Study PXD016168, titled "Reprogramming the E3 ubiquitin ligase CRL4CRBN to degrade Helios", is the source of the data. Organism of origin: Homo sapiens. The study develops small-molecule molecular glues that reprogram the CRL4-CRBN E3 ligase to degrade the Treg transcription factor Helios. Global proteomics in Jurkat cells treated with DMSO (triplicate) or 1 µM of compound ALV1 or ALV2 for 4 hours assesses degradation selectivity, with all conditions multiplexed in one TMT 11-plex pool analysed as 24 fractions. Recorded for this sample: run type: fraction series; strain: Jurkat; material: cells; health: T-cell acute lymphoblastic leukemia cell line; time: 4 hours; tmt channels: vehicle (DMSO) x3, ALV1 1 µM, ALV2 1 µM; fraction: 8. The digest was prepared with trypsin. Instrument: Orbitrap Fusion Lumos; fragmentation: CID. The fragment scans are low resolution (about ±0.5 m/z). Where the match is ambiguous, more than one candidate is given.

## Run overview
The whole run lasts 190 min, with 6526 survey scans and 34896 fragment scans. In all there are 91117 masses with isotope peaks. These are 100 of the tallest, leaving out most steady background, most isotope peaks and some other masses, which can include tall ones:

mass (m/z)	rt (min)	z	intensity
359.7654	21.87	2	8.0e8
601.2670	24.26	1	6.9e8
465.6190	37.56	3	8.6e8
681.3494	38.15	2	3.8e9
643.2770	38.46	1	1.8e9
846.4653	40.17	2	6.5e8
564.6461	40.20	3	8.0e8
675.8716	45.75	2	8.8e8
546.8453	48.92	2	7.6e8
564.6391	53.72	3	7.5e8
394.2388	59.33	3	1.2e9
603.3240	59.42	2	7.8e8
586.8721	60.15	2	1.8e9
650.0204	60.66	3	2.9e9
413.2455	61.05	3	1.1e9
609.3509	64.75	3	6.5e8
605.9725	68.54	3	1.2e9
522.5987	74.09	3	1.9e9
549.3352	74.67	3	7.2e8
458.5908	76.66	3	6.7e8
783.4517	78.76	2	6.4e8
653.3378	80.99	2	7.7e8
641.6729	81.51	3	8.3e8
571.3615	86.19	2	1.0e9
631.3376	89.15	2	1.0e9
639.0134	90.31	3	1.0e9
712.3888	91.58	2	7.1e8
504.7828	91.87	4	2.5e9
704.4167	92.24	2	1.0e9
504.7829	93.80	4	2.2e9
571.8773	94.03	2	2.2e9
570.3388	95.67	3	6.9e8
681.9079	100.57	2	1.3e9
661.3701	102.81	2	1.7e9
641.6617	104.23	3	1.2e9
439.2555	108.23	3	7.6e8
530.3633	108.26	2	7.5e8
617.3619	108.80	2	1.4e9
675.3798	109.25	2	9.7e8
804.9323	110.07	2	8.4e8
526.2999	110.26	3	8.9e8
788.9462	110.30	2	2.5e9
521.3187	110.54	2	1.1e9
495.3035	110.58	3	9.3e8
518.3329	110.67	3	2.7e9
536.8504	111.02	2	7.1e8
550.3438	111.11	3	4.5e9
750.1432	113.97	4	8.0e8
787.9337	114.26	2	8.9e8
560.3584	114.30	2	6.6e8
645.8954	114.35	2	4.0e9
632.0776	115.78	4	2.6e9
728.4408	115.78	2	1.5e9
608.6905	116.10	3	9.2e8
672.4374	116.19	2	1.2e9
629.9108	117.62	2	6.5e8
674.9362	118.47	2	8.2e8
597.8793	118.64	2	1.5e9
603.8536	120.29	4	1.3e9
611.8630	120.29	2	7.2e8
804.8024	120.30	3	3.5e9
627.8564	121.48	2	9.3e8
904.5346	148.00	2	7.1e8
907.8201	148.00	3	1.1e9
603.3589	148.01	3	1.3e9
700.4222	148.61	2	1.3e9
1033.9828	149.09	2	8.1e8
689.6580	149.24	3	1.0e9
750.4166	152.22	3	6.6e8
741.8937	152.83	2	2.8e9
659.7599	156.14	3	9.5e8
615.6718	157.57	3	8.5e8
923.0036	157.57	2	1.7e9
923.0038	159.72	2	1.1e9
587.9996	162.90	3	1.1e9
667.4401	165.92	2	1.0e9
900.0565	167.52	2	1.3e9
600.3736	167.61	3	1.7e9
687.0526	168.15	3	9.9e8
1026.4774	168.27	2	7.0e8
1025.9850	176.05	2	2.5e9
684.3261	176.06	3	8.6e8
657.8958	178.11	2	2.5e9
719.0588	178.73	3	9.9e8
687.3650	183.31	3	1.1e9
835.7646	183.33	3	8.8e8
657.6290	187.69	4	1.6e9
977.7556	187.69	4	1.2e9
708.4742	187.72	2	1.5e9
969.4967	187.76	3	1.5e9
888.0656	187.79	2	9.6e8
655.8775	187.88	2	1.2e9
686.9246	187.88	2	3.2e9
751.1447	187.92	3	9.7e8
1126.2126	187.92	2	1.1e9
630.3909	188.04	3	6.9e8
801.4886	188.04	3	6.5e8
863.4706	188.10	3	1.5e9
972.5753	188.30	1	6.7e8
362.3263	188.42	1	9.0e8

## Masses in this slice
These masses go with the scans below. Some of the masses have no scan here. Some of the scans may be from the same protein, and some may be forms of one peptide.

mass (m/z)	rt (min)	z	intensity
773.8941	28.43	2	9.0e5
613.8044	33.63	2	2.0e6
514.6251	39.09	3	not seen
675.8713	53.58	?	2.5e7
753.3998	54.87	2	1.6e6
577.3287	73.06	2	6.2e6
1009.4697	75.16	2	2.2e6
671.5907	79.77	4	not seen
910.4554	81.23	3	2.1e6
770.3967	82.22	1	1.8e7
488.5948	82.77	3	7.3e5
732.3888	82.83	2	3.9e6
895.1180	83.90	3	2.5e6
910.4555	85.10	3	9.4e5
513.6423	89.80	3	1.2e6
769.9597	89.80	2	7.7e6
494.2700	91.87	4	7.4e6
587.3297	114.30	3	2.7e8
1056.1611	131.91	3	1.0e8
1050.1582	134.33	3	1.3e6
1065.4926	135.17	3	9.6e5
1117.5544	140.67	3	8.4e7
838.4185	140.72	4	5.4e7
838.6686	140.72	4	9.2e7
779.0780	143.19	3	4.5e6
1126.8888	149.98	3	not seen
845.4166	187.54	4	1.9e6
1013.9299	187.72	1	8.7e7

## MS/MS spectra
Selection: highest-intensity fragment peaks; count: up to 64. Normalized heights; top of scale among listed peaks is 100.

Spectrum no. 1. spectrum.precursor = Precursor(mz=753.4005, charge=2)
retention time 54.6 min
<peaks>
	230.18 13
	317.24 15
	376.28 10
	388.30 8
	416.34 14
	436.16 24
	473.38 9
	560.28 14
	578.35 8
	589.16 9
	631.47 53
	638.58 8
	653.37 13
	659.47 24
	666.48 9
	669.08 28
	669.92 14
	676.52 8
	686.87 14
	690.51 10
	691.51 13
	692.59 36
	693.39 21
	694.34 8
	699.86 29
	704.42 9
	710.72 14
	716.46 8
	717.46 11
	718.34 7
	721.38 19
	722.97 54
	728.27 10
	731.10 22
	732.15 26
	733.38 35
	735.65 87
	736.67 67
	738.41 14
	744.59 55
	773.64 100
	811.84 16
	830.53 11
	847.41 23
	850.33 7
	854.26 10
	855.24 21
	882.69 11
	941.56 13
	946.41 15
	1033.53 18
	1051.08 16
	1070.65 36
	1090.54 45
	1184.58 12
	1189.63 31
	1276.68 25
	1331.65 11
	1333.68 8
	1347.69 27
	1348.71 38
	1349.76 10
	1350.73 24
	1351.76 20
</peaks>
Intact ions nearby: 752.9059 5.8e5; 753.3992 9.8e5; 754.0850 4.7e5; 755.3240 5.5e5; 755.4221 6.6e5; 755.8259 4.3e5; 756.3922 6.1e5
Rank 1: [+229.1629]-SVGSVNPAENFR
Certainty: almost certain
Ions assigned: {"317.24": "b1", "388.30": "a2", "416.34": "b2", "436.16": "y3", "473.38": "b3", "560.28": "b4", "631.47": "a5", "659.47": "b5", "733.38": "y6", "744.59": "prec-H2O++", "773.64": "b6", "847.41": "y7", "941.56": "b8", "946.41": "y8", "1033.53": "y9", "1070.65": "b9", "1090.54": "y10", "1184.58": "b10", "1189.63": "y11", "1331.65": "b11"}

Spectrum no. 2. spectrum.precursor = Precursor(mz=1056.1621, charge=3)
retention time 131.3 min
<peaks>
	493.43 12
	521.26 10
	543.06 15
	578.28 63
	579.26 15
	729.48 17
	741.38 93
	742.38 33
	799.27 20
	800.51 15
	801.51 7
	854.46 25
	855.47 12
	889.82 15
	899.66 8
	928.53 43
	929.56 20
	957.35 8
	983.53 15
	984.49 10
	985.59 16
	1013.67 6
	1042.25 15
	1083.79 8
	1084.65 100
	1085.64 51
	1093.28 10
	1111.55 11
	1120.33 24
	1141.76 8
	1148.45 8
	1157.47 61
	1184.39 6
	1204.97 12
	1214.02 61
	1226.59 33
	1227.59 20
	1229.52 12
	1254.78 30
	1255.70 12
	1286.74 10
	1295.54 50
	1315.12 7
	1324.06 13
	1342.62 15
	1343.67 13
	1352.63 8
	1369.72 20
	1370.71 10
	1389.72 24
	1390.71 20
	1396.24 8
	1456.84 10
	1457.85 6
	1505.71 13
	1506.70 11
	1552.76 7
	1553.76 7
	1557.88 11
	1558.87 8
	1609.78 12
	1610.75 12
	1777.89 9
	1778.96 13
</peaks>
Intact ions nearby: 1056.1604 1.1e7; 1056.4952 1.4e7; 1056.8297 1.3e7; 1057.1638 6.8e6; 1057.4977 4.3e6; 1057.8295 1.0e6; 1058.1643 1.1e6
Rank 1: [+229.1629]-AALDEAQGVGLDSTGYYDQEIYGGSDSR
Certainty: almost certain
Ions assigned: {"493.43": "b8++", "521.26": "y5", "543.06": "b9++", "578.28": "y6", "579.26": "y6 isotope", "729.48": "b5", "741.38": "y7", "742.38": "y7 isotope", "854.46": "y8", "855.47": "y8 isotope", "889.82": "b16++", "899.66": "y16++", "928.53": "b7", "929.56": "b7 isotope", "957.35": "y17++", "983.53": "y9", "984.49": "y9 isotope", "985.59": "b8", "1013.67": "y18++", "1042.25": "y19++", "1083.79": "b19-H2O++", "1084.65": "b9", "1085.64": "b9 isotope", "1111.55": "y10", "1120.33": "y21++", "1141.76": "b10", "1157.47": "b20++", "1184.39": "y22++", "1214.02": "b21++", "1226.59": "y11", "1227.59": "y11 isotope", "1254.78": "b11", "1255.70": "b11 isotope", "1295.54": "b22++", "1324.06": "b23++", "1352.63": "b24++ or b12-NH3", "1369.72": "b12", "1370.71": "b12 isotope", "1389.72": "y12", "1390.71": "y12 isotope", "1456.84": "b13", "1457.85": "b13 isotope", "1552.76": "y13", "1553.76": "y13 isotope", "1557.88": "b14", "1558.87": "b14 isotope", "1609.78": "y14", "1610.75": "y14 isotope", "1777.89": "b16"}

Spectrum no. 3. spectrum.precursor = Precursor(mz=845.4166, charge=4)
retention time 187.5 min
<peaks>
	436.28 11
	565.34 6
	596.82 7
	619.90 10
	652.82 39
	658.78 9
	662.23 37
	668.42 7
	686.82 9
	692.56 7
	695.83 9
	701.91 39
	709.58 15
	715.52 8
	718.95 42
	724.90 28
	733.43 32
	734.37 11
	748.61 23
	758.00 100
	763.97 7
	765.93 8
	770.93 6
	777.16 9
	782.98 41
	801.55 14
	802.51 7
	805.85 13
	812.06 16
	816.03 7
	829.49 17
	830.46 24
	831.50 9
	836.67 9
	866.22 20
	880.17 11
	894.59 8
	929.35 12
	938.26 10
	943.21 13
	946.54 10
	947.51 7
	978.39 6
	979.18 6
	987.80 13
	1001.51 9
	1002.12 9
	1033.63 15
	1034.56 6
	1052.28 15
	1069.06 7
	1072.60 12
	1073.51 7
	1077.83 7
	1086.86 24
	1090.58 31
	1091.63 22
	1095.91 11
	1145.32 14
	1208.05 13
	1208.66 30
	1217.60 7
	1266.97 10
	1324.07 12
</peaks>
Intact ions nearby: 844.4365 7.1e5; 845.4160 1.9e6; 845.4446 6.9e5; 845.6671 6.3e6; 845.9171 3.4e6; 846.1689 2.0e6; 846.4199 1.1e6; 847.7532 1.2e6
Rank 1: [+229.1629]-TEQGGAHFSVSSLAEGS[+27.9949]VTSVGSVNPAENFR
Certainty: less likely
Other contenders: [+229.1629]-TEQGGAHFSVSSLAEGSVT[+27.9949]SVGSVNPAENFR, less likely; [+229.1629]-TEQGGAHFSVSSLAEGSVTS[+27.9949]VGSVNPAENFR, less likely
The doubt is over which residue is modified.
Ions assigned (top candidate): {"436.28": "y3", "565.34": "y4", "709.58": "b12++", "715.52": "y6-H2O", "733.43": "y6", "734.37": "y6 isotope", "765.93": "b13++", "801.55": "b14++", "816.03": "y16-H2O++", "829.49": "y7-H2O", "830.46": "y7-NH3", "831.50": "y7-NH3 isotope", "866.22": "b15++", "894.59": "b16++", "943.21": "b17-H2O++", "946.54": "y8", "947.51": "y8 isotope", "1001.51": "b18++", "1033.63": "y9", "1034.56": "y9 isotope", "1052.28": "b19++", "1072.60": "y10-H2O", "1090.58": "y10", "1091.63": "y10 isotope", "1095.91": "b20++", "1145.32": "b21++", "1266.97": "b24++", "1324.07": "b25++"}

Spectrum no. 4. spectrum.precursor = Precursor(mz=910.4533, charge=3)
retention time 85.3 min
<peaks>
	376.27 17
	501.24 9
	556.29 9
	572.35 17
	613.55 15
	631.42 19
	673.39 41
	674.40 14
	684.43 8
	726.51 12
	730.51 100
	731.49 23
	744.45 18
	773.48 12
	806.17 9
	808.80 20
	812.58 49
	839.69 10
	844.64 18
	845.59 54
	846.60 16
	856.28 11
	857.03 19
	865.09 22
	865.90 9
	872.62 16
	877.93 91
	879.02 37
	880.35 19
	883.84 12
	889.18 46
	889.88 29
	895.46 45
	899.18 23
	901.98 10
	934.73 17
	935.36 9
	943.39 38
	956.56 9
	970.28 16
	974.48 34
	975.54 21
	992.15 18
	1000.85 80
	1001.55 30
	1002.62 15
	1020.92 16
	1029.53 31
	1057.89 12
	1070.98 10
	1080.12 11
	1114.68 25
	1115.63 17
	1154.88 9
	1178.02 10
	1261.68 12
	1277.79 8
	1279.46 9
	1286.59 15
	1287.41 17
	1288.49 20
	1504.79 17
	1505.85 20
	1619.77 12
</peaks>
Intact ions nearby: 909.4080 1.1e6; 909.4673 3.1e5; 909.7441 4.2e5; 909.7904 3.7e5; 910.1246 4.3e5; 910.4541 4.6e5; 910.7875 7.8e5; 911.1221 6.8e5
Rank 1: [+229.1629]-DQVTAQEIFQDNHEDGPT[+27.9949]AK[+229.1629]
Certainty: highly likely
Ions assigned: {"376.27": "y1", "556.29": "y8++", "572.35": "b3", "613.55": "y9++", "673.39": "y4 or b4", "730.51": "y5", "731.49": "y5 isotope", "744.45": "b5", "808.80": "y12++", "845.59": "y6", "846.60": "y6 isotope", "865.09": "y13++", "872.62": "b6", "943.39": "b14++", "956.56": "y7-H2O", "974.48": "y7", "975.54": "y7 isotope", "1000.85": "b15++", "1001.55": "b7", "1002.62": "b7 isotope", "1114.68": "b8", "1115.63": "b8 isotope", "1178.02": "b19++", "1261.68": "b9", "1504.79": "b11", "1505.85": "b11 isotope"}

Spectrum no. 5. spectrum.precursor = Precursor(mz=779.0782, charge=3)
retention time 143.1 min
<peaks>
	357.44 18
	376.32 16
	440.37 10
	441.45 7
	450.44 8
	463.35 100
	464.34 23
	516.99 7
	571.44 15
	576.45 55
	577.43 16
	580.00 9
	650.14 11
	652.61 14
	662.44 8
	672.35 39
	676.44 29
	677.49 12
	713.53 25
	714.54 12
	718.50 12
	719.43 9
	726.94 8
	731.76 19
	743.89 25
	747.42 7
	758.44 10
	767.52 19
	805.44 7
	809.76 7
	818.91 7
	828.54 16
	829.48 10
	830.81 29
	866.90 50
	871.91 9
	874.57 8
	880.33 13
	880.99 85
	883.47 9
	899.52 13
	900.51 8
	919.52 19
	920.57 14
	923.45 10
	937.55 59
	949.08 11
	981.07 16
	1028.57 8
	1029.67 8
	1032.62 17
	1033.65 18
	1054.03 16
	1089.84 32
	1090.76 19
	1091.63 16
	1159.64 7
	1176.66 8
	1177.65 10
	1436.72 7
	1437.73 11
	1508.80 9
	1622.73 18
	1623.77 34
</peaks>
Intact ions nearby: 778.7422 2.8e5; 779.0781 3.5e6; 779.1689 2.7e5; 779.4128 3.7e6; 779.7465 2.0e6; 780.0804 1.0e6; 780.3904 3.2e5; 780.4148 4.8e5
Rank 1: [+229.1629]-PIMFSGGIGSMEADHISK[+229.1629]
Certainty: almost certain
Ions assigned: {"357.44": "y4++", "376.32": "y1", "440.37": "b2", "450.44": "y6++", "463.35": "y2", "464.34": "y2 isotope", "516.99": "b8++", "571.44": "b3", "576.45": "y3", "577.43": "y3 isotope", "580.00": "b10-H2O++", "652.61": "y10++", "713.53": "y4", "714.54": "y4 isotope", "718.50": "b4", "805.44": "b5", "809.76": "y14++", "828.54": "y5", "829.48": "y5 isotope", "880.33": "b15++", "899.52": "y6", "900.51": "y6 isotope", "919.52": "b7", "920.57": "b7 isotope", "1028.57": "y7", "1032.62": "b8", "1159.64": "y8", "1176.66": "b10", "1436.72": "b12", "1622.73": "b14"}

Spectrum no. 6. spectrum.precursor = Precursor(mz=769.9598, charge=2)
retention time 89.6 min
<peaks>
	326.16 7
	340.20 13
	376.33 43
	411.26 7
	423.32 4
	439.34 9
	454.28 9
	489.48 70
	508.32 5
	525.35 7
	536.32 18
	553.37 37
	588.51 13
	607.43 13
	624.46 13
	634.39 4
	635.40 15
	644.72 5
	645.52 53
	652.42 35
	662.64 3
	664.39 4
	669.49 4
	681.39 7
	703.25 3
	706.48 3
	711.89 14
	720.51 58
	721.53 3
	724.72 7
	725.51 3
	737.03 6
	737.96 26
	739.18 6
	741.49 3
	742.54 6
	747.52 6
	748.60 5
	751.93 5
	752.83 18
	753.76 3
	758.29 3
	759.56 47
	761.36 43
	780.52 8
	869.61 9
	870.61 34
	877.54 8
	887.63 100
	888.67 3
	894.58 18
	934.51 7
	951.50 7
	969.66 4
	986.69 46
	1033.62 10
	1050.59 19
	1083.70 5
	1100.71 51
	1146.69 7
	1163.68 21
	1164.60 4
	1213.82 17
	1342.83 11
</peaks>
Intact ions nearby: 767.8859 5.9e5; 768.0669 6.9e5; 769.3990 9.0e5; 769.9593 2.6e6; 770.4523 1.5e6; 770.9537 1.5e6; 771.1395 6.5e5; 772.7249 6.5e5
Rank 1: VPELNVQNGVLK[+229.1629]
Certainty: almost certain
Ions assigned: {"326.16": "b3", "376.33": "y1", "411.26": "a4", "439.34": "b4", "489.48": "y2", "525.35": "a5", "536.32": "b5-NH3", "553.37": "b5", "588.51": "y3", "607.43": "y9++", "624.46": "a6", "634.39": "b6-H2O", "635.40": "b6-NH3", "645.52": "y4", "652.42": "b6", "720.51": "y11++", "741.49": "y5-H2O", "742.54": "y5-NH3", "759.56": "y5", "761.36": "prec-H2O++", "780.52": "b7", "869.61": "y6-H2O", "870.61": "y6-NH3", "877.54": "b8-NH3", "887.63": "y6", "888.67": "y6 isotope", "894.58": "b8", "934.51": "b9-NH3", "951.50": "b9", "969.66": "y7-NH3", "986.69": "y7", "1033.62": "b10-NH3", "1050.59": "b10", "1083.70": "y8-NH3", "1100.71": "y8", "1146.69": "b11-NH3", "1163.68": "b11", "1164.60": "b11 isotope", "1213.82": "y9", "1342.83": "y10"}

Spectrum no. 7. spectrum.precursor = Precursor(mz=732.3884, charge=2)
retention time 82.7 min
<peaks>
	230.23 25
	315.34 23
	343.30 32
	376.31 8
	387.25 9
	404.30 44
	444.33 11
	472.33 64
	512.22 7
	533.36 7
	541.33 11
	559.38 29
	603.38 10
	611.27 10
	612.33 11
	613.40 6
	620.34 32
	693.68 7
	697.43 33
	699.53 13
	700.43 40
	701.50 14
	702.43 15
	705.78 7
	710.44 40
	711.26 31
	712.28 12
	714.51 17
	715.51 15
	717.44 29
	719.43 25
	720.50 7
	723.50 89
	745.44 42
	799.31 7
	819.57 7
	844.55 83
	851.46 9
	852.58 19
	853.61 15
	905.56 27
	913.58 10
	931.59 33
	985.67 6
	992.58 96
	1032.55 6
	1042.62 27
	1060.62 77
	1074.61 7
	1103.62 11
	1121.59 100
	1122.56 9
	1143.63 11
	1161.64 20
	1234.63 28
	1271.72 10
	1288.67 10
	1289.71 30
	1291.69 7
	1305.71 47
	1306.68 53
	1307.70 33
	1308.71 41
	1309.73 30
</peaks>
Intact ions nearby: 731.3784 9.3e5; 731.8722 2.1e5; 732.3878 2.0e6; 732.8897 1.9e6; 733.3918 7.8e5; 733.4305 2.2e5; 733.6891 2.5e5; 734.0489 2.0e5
Rank 1: [+229.1629]-IESWVSETQR
Certainty: almost certain
Ions assigned: {"315.34": "a1", "343.30": "b1", "387.25": "y3-NH3", "404.30": "y3", "444.33": "a2", "472.33": "b2", "533.36": "y4", "541.33": "b3-H2O", "559.38": "b3", "603.38": "y5-NH3", "620.34": "y5", "702.43": "y6-NH3", "717.44": "a4", "719.43": "y6", "720.50": "y6 isotope", "723.50": "prec-H2O++", "745.44": "b4", "844.55": "b5", "905.56": "y7", "913.58": "b6-H2O", "931.59": "b6", "992.58": "y8", "1032.55": "a7", "1042.62": "b7-H2O", "1060.62": "b7", "1103.62": "y9-H2O", "1121.59": "y9", "1122.56": "y9 isotope", "1143.63": "b8-H2O", "1161.64": "b8", "1271.72": "b9-H2O", "1289.71": "b9"}

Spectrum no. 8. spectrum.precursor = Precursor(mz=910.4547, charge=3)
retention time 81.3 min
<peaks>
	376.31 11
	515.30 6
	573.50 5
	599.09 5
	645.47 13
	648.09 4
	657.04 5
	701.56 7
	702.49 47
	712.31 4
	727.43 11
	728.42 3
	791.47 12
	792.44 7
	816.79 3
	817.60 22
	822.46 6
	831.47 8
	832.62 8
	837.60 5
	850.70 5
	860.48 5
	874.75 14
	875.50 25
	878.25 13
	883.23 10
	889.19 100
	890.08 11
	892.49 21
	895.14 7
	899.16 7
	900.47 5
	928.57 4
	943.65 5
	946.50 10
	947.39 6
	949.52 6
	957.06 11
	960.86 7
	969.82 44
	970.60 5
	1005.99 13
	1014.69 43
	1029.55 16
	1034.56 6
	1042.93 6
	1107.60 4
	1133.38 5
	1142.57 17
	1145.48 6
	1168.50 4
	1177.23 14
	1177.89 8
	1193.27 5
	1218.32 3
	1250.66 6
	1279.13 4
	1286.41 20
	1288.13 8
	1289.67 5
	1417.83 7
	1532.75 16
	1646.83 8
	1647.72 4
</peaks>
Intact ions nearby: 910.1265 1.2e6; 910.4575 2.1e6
Rank 1: [+229.1629]-DQVT[+27.9949]AQEIFQDNHEDGPTAK[+229.1629]
Certainty: more likely than not
Ions assigned: {"376.31": "y1", "645.47": "y4", "657.04": "y10++", "702.49": "y5", "817.60": "y6", "892.49": "b13++", "900.47": "b6", "928.57": "y7-H2O", "946.50": "y7", "947.39": "y7 isotope", "957.06": "b14++", "1014.69": "b15++", "1029.55": "b7", "1042.93": "b16++", "1177.89": "b19++", "1193.27": "y19++", "1289.67": "b9", "1417.83": "b10", "1532.75": "b11", "1646.83": "b12", "1647.72": "b12 isotope"}

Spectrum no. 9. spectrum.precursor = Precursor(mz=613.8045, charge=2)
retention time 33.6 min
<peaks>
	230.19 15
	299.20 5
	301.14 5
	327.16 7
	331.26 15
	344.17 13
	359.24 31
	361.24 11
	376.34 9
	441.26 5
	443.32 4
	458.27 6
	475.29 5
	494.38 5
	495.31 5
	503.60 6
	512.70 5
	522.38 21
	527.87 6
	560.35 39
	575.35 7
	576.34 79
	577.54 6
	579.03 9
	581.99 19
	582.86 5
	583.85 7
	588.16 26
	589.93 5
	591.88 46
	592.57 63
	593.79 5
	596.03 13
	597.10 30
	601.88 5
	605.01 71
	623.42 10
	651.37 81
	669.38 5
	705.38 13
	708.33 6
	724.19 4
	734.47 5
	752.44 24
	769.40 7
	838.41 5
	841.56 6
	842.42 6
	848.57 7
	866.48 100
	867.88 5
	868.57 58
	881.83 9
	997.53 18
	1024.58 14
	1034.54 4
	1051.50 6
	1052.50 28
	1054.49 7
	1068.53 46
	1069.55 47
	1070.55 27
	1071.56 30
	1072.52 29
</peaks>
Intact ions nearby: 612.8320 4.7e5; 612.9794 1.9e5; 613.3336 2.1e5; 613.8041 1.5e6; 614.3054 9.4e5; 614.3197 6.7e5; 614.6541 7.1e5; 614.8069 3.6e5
Rank 1: [+229.1629]-EYETNWR
Certainty: almost certain
Ions assigned: {"331.26": "a1", "344.17": "y2-NH3 or y5-H2O++", "359.24": "b1", "361.24": "y2", "458.27": "y3-NH3", "475.29": "y3", "494.38": "a2", "522.38": "b2", "576.34": "y4", "577.54": "y4 isotope", "605.01": "prec-H2O++", "623.42": "a3", "651.37": "b3", "705.38": "y5", "734.47": "b4-H2O", "752.44": "b4", "848.57": "b5-H2O", "866.48": "b5", "868.57": "y6", "1024.58": "a6", "1034.54": "b6-H2O", "1052.50": "b6"}

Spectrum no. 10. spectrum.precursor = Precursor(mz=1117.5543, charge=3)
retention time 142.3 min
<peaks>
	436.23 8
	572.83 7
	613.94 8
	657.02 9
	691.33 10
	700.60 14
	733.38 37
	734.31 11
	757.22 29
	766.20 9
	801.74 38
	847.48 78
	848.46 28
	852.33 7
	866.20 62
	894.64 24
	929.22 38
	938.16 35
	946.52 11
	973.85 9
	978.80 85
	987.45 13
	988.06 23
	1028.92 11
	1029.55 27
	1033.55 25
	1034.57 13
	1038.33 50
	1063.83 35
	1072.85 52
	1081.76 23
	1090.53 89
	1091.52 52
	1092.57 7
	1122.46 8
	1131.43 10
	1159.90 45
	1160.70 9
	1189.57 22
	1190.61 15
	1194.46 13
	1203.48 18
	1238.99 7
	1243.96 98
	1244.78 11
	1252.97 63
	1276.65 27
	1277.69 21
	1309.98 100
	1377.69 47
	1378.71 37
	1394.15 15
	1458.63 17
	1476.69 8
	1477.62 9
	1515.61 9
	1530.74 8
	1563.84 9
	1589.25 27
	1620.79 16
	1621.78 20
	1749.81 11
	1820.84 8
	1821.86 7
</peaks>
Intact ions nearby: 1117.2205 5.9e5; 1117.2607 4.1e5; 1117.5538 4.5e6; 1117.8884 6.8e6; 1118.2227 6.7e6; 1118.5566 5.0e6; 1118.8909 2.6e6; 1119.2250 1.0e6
Compared with scan 1, the neutral mass is about 1844.85 Da heavier. Shared peaks include that scan's y3, y6, y7, y8, y9, y10 and y11.
Rank 1: [+229.1629]-TEQGGAHFSVSSLAEGSVTSVGSVNPAENFR
Certainty: almost certain
Ions assigned: {"436.23": "y3", "572.83": "b9++", "733.38": "y6", "734.31": "y6 isotope", "766.20": "b13++", "801.74": "b14++", "847.48": "y7", "848.46": "y7 isotope", "866.20": "b15++", "894.64": "b16++", "929.22": "b17-H2O++", "938.16": "b17++", "946.52": "y8", "987.45": "b18++", "1033.55": "y9", "1034.57": "y9 isotope", "1038.33": "b19++", "1081.76": "b20++", "1090.53": "y10", "1091.52": "y10 isotope", "1131.43": "b21++", "1159.90": "b22++", "1189.57": "y11", "1190.61": "y11 isotope", "1203.48": "b23++", "1252.97": "b24++", "1276.65": "y12", "1277.69": "y12 isotope", "1309.98": "b25++", "1377.69": "y13", "1378.71": "y13 isotope", "1394.15": "b27++", "1458.63": "b28++ or y14-H2O", "1476.69": "y14", "1477.62": "y14 isotope", "1515.61": "b29++", "1530.74": "b13", "1563.84": "y15", "1589.25": "b30++", "1620.79": "y16", "1749.81": "y17", "1820.84": "y18", "1821.86": "y18 isotope"}

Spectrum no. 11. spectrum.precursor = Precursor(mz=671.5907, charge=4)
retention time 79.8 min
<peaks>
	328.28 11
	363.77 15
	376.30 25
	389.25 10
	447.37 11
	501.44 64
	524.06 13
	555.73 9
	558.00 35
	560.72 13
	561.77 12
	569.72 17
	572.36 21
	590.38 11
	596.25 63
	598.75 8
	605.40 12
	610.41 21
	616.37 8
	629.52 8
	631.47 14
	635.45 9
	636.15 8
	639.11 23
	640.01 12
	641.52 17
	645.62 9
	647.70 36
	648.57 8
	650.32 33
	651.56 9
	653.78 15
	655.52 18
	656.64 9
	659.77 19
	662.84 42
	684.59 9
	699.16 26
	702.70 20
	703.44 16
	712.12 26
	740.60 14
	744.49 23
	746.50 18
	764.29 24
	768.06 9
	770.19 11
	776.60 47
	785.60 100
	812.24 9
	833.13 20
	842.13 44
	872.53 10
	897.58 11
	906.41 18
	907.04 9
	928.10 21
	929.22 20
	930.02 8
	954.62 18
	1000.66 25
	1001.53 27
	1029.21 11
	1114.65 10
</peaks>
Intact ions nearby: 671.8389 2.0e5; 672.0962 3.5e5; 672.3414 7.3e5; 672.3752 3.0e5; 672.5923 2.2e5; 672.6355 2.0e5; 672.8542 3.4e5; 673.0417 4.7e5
Rank 1: [+229.1629]-DQVTAQEIFQDNHEDGPT[-18.0106]AK[+229.1629]
Certainty: about even
Other contenders: [+229.1629]-DQVTAQEIFQDNHED[-18.0106]GPTAK[+229.1629], less likely; [+229.1629]-DQVTAQEIFQDNHE[-18.0106]DGPTAK[+229.1629], less likely
The doubt is over which residue is modified.
Ions assigned (top candidate): {"376.30": "y1", "447.37": "y2", "501.44": "b7++", "558.00": "b8++", "572.36": "b3", "590.38": "y9++", "610.41": "y4-NH3", "647.70": "y10++ or y15+++", "684.59": "y5", "712.12": "y11++", "744.49": "b5", "785.60": "y12++", "842.13": "y13++", "872.53": "b6", "906.41": "y14++", "1000.66": "b15++", "1001.53": "b7", "1029.21": "b16++", "1114.65": "b8"}

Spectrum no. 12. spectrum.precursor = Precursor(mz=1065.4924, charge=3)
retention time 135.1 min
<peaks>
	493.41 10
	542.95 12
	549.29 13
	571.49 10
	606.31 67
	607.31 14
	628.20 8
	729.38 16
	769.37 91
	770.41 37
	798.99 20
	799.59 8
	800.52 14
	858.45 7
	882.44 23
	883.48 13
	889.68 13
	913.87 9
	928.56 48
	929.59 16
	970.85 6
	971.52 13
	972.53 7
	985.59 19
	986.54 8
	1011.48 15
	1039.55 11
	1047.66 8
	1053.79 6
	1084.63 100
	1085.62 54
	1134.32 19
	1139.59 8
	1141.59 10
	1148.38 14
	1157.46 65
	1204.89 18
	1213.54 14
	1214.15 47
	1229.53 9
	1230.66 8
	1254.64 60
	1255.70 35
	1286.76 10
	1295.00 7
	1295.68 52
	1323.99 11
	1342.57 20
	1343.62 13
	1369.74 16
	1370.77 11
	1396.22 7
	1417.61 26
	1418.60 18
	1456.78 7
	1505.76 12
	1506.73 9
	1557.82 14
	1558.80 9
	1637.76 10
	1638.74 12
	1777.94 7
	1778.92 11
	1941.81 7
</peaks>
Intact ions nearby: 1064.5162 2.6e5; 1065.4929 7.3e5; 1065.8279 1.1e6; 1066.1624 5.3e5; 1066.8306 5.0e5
Rank 1: [+229.1629]-AALDEAQGVGLDSTGYYDQEIYGGSDS[+27.9949]R
Certainty: about even
Other contenders: [+229.1629]-AALDEAQGVGLDSTGYYDQEIYGGS[+27.9949]DSR, about even
The doubt is over which residue is modified.
Ions assigned (top candidate): {"493.41": "b8++", "542.95": "b9++", "549.29": "y5", "571.49": "b10++", "606.31": "y6", "607.31": "y6 isotope", "729.38": "b5", "769.37": "y7", "770.41": "y7 isotope", "798.99": "b15-H2O++", "800.52": "b6", "882.44": "y8", "883.48": "y8 isotope", "889.68": "b16++", "913.87": "y16++", "928.56": "b7", "929.59": "b7 isotope", "985.59": "b8", "986.54": "b8 isotope", "1011.48": "y9", "1084.63": "b9", "1085.62": "b9 isotope", "1134.32": "y21++", "1139.59": "y10", "1141.59": "b10", "1157.46": "b20++", "1204.89": "b21-H2O++", "1213.54": "b21++", "1254.64": "y11 or b11", "1295.00": "b22++", "1323.99": "b23++", "1369.74": "b12", "1370.77": "b12 isotope", "1417.61": "y12", "1418.60": "y12 isotope", "1456.78": "b13", "1557.82": "b14", "1558.80": "b14 isotope", "1637.76": "y14", "1638.74": "y14 isotope", "1777.94": "b16"}

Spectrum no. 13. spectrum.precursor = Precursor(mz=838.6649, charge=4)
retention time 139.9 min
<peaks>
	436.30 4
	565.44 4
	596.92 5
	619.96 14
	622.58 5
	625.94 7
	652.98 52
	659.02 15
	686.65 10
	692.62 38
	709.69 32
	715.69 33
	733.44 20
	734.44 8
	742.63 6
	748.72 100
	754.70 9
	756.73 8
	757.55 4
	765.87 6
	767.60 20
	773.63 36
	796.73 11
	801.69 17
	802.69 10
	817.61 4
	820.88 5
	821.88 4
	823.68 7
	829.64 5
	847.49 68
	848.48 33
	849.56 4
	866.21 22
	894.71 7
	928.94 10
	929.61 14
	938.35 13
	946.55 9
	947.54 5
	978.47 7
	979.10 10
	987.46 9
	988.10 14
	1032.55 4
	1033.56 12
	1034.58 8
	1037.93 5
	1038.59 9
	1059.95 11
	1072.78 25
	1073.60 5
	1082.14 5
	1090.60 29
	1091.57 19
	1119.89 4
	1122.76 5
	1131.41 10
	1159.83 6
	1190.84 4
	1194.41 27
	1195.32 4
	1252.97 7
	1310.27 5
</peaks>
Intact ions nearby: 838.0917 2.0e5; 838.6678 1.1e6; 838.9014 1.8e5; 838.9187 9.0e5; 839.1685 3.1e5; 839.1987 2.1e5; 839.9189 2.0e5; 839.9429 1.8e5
Rank 1: unidentified

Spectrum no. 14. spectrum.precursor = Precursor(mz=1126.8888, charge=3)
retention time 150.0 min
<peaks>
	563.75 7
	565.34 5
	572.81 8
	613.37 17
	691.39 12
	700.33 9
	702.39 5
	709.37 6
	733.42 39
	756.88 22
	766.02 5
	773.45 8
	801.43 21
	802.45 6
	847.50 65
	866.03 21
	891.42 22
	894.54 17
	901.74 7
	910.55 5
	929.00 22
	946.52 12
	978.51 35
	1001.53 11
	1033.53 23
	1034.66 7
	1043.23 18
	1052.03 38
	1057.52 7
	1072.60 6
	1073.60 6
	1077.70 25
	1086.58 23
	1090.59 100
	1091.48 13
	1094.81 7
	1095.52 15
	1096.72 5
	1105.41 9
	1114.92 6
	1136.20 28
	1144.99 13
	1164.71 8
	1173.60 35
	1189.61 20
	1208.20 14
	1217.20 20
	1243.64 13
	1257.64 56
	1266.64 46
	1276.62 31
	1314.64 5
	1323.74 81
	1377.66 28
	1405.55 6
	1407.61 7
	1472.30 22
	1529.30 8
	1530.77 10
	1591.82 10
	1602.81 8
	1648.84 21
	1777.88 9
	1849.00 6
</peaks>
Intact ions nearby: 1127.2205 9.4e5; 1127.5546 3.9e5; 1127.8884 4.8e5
Relative to scan 10, this peptide measures about 28.00 Da heavier. Recurring here: scan 10's y6, y7, y8, y9, y10, y11, y12 and y13. Shifted by that mass, divided by the ion's charge: scan 10's b18++ to 1001.53, b19++ to 1052.03, b20++ to 1095.52, b21++ to 1144.99, b22++ to 1173.60.
Rank 1: [+229.1629]-TEQGGAHFSVSSLAEGS[+27.9949]VTSVGSVNPAENFR
Certainty: highly likely
Ions assigned: {"565.34": "y4", "572.81": "b9++", "702.39": "b5", "709.37": "b12++", "733.42": "y6", "766.02": "b13++", "773.45": "b6", "801.43": "b14++", "847.50": "y7", "866.03": "b15++", "894.54": "b16++", "910.55": "b7", "946.52": "y8", "1001.53": "b18++", "1033.53": "y9", "1034.66": "y9 isotope", "1043.23": "b19-H2O++", "1052.03": "b19++", "1057.52": "b8", "1072.60": "y10-H2O", "1073.60": "y10-NH3", "1086.58": "b20-H2O++", "1090.59": "y10", "1091.48": "y10 isotope", "1095.52": "b20++", "1136.20": "b21-H2O++", "1144.99": "b21++", "1164.71": "b22-H2O++", "1173.60": "b22++", "1189.61": "y11", "1208.20": "b23-H2O++", "1217.20": "b23++", "1243.64": "b10", "1257.64": "b24-H2O++", "1266.64": "b24++", "1276.62": "y12", "1314.64": "b25-H2O++", "1323.74": "b25++", "1377.66": "y13", "1407.61": "b27++", "1472.30": "b28++", "1529.30": "b29++", "1530.77": "b13", "1591.82": "y15", "1602.81": "b30++", "1648.84": "y16", "1777.88": "y17", "1849.00": "y18"}

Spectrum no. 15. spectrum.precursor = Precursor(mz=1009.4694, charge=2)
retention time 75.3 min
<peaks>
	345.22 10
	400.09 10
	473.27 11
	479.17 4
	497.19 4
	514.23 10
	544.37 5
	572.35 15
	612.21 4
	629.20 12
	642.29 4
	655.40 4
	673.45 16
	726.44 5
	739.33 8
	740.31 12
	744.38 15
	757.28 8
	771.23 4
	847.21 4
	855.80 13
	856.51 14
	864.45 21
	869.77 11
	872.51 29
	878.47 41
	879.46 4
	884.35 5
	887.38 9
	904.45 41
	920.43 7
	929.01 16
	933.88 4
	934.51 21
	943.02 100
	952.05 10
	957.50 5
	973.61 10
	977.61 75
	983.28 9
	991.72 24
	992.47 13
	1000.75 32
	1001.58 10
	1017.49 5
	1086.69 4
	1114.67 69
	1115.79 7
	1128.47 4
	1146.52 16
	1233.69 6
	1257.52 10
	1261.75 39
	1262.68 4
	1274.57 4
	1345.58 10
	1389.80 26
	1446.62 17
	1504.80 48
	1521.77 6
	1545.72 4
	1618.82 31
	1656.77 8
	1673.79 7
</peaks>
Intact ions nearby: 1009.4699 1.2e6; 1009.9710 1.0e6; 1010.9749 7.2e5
Against scan 4, this peptide measures about 711.41 Da lighter. Shared peaks include that scan's b3, b5, b6, b8, b9, b11 and b14++.
Rank 1: [+229.1629]-DQVTAQEIFQDNHED
Certainty: almost certain
Ions assigned: {"345.22": "b1", "400.09": "y3", "473.27": "b2", "497.19": "y4-NH3", "514.23": "y4", "544.37": "a3", "572.35": "b3", "612.21": "y5-NH3", "629.20": "y5", "655.40": "b4-H2O", "673.45": "b4", "726.44": "b5-H2O", "739.33": "y6-H2O", "740.31": "y6-NH3", "744.38": "b5", "757.28": "y6", "872.51": "b6", "878.47": "b13++", "887.38": "y7-NH3", "904.45": "y7", "943.02": "b14++", "973.61": "a7", "1000.75": "prec-H2O++", "1017.49": "y8", "1086.69": "a8", "1114.67": "b8", "1115.79": "b8 isotope", "1128.47": "y9-H2O", "1146.52": "y9", "1233.69": "a9", "1257.52": "y10-NH3", "1261.75": "b9", "1262.68": "b9 isotope", "1274.57": "y10", "1345.58": "y11", "1389.80": "b10", "1446.62": "y12", "1504.80": "b11", "1545.72": "y13", "1618.82": "b12", "1656.77": "y14-NH3", "1673.79": "y14"}

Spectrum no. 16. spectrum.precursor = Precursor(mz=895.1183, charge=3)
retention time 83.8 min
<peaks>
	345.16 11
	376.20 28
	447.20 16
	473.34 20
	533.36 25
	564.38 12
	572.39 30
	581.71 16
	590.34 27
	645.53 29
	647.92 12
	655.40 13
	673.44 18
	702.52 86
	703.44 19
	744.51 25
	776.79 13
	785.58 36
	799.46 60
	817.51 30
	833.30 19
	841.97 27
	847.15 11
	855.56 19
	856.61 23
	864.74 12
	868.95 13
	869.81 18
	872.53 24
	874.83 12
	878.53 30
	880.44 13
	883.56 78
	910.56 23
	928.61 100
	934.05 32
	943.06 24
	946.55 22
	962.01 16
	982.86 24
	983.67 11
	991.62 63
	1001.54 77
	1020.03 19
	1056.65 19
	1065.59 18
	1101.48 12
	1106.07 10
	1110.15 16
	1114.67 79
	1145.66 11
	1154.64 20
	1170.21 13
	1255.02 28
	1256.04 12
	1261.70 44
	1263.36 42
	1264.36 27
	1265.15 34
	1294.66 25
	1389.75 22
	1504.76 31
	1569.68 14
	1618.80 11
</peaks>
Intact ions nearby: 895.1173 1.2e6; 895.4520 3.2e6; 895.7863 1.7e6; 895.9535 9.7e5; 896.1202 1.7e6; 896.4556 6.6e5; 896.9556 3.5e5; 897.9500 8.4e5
Compared with scan 4, the neutral mass is about 46.01 Da lighter. Recurring here: scan 4's b5, b6, b7, b8, b9, b11, b14++ and y1. Shifted by that mass, divided by the ion's charge: scan 4's b19++ to 1154.64, y6 to 799.46, y7 to 928.61, y8++ to 533.36, y9++ to 590.34.
Rank 1: [+229.1629]-DQVTAQEIFQDNHED[-18.0106]GPTAK[+229.1629]
Certainty: about even
Other contenders: [+229.1629]-DQVTAQEIFQDNHE[-18.0106]DGPTAK[+229.1629], less likely
The doubt is over which residue is modified.
Ions assigned (top candidate): {"345.16": "b1", "376.20": "y1", "473.34": "b2", "533.36": "y8++", "572.39": "b3", "590.34": "y9++", "645.53": "y4", "647.92": "y10++", "655.40": "b4-H2O", "673.44": "b4", "702.52": "y5", "703.44": "y5 isotope", "744.51": "b5", "785.58": "y12++", "799.46": "y6", "841.97": "y13++", "855.56": "b6-NH3", "872.53": "b6", "878.53": "b13++", "910.56": "y7-H2O", "928.61": "y7", "934.05": "b14-H2O++", "943.06": "b14++", "991.62": "b15++", "1001.54": "b7", "1020.03": "b16++", "1056.65": "y17++", "1065.59": "y8", "1106.07": "y18++", "1110.15": "b18-H2O++", "1114.67": "b8", "1145.66": "b19-H2O++", "1154.64": "b19++", "1170.21": "y19++", "1261.70": "b9", "1294.66": "y10", "1389.75": "b10", "1504.76": "b11", "1569.68": "y12", "1618.80": "b12"}

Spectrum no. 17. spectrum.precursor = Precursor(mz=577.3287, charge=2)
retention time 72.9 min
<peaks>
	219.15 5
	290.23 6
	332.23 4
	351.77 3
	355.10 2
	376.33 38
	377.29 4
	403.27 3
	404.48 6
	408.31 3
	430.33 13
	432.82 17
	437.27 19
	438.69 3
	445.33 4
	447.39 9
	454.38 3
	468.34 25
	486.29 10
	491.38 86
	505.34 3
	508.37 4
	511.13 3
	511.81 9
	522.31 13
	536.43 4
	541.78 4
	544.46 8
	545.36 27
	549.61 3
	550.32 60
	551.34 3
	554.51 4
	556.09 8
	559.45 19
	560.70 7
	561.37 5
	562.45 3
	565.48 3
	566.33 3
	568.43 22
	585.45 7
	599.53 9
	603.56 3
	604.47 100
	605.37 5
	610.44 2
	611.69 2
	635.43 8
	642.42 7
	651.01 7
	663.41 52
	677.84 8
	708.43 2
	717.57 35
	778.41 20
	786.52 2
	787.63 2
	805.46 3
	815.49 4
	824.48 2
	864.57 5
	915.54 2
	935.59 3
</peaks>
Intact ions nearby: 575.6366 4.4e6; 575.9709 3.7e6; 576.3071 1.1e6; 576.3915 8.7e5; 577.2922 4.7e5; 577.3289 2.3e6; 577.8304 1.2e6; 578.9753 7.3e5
Rank 1: AFAM[+15.9949]IIDK[+229.1629]
Certainty: almost certain
Ions assigned: {"219.15": "b2", "290.23": "b3", "376.33": "y1", "377.29": "y1 isotope", "432.82": "y5++", "437.27": "b4", "468.34": "y6++", "491.38": "y2", "522.31": "a5", "550.32": "b5", "551.34": "b5 isotope", "568.43": "prec-H2O++", "604.47": "y3", "605.37": "y3 isotope", "635.43": "a6", "663.41": "b6", "717.57": "y4", "778.41": "b7", "864.57": "y5", "935.59": "y6"}

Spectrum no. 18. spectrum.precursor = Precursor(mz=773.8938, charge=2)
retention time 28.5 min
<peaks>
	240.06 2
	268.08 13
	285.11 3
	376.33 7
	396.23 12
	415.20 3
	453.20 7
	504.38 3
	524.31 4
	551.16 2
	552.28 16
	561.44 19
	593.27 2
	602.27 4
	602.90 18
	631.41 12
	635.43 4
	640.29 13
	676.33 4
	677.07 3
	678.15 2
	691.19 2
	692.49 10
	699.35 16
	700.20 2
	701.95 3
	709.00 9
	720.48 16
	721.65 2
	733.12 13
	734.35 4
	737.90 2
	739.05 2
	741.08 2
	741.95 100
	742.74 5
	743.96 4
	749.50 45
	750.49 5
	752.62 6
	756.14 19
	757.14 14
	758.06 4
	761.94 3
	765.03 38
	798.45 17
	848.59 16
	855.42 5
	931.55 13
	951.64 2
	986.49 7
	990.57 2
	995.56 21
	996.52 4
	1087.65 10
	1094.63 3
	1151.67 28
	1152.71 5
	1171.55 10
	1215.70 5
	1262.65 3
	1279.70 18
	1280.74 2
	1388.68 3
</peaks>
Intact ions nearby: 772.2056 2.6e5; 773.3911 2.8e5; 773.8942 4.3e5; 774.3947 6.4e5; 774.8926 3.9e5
Rank 1: unassigned

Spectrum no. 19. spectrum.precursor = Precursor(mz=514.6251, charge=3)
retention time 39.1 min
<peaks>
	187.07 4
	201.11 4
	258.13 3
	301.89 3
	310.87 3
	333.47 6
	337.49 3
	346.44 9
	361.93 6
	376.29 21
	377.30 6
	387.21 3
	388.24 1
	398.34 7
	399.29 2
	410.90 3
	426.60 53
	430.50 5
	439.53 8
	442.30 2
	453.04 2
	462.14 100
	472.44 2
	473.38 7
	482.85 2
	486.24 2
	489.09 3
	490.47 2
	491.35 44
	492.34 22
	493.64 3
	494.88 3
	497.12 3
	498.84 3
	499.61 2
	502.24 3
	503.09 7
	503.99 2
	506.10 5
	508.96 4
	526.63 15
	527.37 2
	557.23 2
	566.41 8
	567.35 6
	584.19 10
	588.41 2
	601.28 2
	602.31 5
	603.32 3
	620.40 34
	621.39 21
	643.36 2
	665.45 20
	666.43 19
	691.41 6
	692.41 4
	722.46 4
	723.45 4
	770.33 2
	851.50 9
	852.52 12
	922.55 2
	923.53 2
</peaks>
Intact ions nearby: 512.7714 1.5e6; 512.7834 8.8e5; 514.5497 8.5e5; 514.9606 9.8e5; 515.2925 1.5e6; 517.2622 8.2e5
Rank 1: [+229.1629]-PAPAVGEAEDK[+229.1629]
Certainty: almost certain
Ions assigned: {"346.44": "y4++", "361.93": "b6++", "376.29": "y1", "377.30": "y1 isotope", "398.34": "b2", "399.29": "b2 isotope", "410.90": "y5++", "426.60": "b7++", "439.53": "y6++", "462.14": "b8++", "473.38": "y2-H2O", "491.35": "y2", "526.63": "b9++", "566.41": "b4", "584.19": "b10++", "620.40": "y3", "665.45": "b5", "691.41": "y4", "722.46": "b6", "851.50": "b7", "922.55": "b8"}

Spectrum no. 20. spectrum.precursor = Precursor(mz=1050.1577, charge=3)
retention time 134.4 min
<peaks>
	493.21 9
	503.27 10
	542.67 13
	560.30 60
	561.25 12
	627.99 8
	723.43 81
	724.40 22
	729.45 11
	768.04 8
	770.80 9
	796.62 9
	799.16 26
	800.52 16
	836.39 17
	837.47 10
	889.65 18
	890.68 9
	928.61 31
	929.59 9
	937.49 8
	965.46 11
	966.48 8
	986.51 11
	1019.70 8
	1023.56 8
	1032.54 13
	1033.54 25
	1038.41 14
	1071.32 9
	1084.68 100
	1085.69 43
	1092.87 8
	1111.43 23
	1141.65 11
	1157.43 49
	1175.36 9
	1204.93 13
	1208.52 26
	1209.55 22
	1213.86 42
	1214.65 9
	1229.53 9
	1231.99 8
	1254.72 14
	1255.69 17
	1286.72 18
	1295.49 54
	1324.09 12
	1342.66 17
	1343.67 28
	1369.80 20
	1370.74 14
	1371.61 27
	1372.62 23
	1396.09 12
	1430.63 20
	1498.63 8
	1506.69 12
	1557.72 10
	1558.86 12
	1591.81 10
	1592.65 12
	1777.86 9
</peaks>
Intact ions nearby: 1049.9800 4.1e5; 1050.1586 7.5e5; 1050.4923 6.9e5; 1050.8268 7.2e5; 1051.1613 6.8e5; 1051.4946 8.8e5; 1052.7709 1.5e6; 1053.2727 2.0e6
Rank 1: [+229.1629]-AALDEAQGVGLDSTGYYDQEIYGGSD[-18.0106]SR
Certainty: less likely
Other contenders: [+229.1629]-AALDEAQGVGLDSTGYYDQEIYGGSDS[-18.0106]R, less likely; [+229.1629]-AALDEAQGVGLDSTGYYDQEIYGGS[-18.0106]DSR, less likely
The doubt is over which residue is modified.
Ions assigned (top candidate): {"503.27": "y5", "560.30": "y6", "561.25": "y6 isotope", "723.43": "y7", "724.40": "y7 isotope", "729.45": "b5", "768.04": "y13++", "796.62": "y14++", "799.16": "b15-H2O++", "800.52": "b6", "836.39": "y8", "837.47": "y8 isotope", "889.65": "b16++", "928.61": "b7", "929.59": "b7 isotope", "965.46": "y9", "966.48": "y9 isotope", "1019.70": "b18-H2O++", "1084.68": "b9", "1085.69": "b9 isotope", "1092.87": "b19++", "1111.43": "y21++", "1141.65": "b10", "1157.43": "b20++", "1175.36": "y22++", "1208.52": "y11", "1209.55": "y11 isotope", "1213.86": "b21++", "1254.72": "b11", "1295.49": "b22++", "1369.80": "b12", "1370.74": "b12 isotope", "1371.61": "y12", "1372.62": "y12 isotope", "1557.72": "b14", "1558.86": "b14 isotope", "1591.81": "y14", "1592.65": "y14 isotope", "1777.86": "b16"}

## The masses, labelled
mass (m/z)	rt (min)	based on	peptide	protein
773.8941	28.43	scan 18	no label	-
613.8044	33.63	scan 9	[+229.1629]-EYETNWR	SECISBP2L
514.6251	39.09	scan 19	[+229.1629]-PAPAVGEAEDK[+229.1629]	YBX3
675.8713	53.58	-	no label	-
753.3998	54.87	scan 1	[+229.1629]-SVGSVNPAENFR	XRCC5
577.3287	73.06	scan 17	AFAM[+15.9949]IIDK[+229.1629]	PCBP1 (or a close relative)
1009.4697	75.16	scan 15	[+229.1629]-DQVTAQEIFQDNHED	XRCC5
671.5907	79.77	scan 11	[+229.1629]-DQVTAQEIFQDNHEDGPT[-18.0106]AK[+229.1629] (site uncertain)	XRCC5
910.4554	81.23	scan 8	[+229.1629]-DQVT[+27.9949]AQEIFQDNHEDGPTAK[+229.1629] (uncertain)	XRCC5, if the peptide is right
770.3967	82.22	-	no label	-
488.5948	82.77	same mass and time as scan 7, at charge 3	[+229.1629]-IESWVSETQR	SECISBP2L
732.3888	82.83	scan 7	[+229.1629]-IESWVSETQR	SECISBP2L
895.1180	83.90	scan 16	[+229.1629]-DQVTAQEIFQDNHED[-18.0106]GPTAK[+229.1629] (site uncertain)	XRCC5
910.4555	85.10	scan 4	[+229.1629]-DQVTAQEIFQDNHEDGPT[+27.9949]AK[+229.1629]	XRCC5
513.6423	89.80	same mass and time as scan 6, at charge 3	VPELNVQNGVLK[+229.1629]	SF3B1
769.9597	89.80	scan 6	VPELNVQNGVLK[+229.1629]	SF3B1
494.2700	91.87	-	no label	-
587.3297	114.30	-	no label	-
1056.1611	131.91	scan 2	[+229.1629]-AALDEAQGVGLDSTGYYDQEIYGGSDSR	SF3B1
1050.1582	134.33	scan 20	[+229.1629]-AALDEAQGVGLDSTGYYDQEIYGGSD[-18.0106]SR (site uncertain)	SF3B1
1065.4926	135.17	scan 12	[+229.1629]-AALDEAQGVGLDSTGYYDQEIYGGSDS[+27.9949]R (site uncertain)	SF3B1
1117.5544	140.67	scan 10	[+229.1629]-TEQGGAHFSVSSLAEGSVTSVGSVNPAENFR	XRCC5
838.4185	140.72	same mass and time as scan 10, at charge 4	[+229.1629]-TEQGGAHFSVSSLAEGSVTSVGSVNPAENFR	XRCC5
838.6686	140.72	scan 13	no label	-
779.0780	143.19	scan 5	[+229.1629]-PIMFSGGIGSMEADHISK[+229.1629]	PFAS
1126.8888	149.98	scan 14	[+229.1629]-TEQGGAHFSVSSLAEGS[+27.9949]VTSVGSVNPAENFR	XRCC5
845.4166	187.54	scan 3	[+229.1629]-TEQGGAHFSVSSLAEGS[+27.9949]VTSVGSVNPAENFR (site uncertain)	XRCC5
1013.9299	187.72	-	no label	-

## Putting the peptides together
- Scans 1, 3, 4, 10, 11, 14, 15 and 16: 4 peptides of X-ray repair cross-complementing protein 5 (XRCC5, P13010). These scans cover residues 546-565 and 569-599 of its 732 residues. Scan 8 may belong here too.
- Scans 2, 6, 12 and 20: 2 peptides of Splicing factor 3B subunit 1 (SF3B1, O75533). These scans cover residues 23-50 and 1138-1149 of its 1304 residues.
- Scans 7 and 9: 2 peptides of Selenocysteine insertion sequence-binding protein 2-like (SECISBP2L, Q93073). These scans cover residues 873-879 and 1017-1026 of its 1101 residues.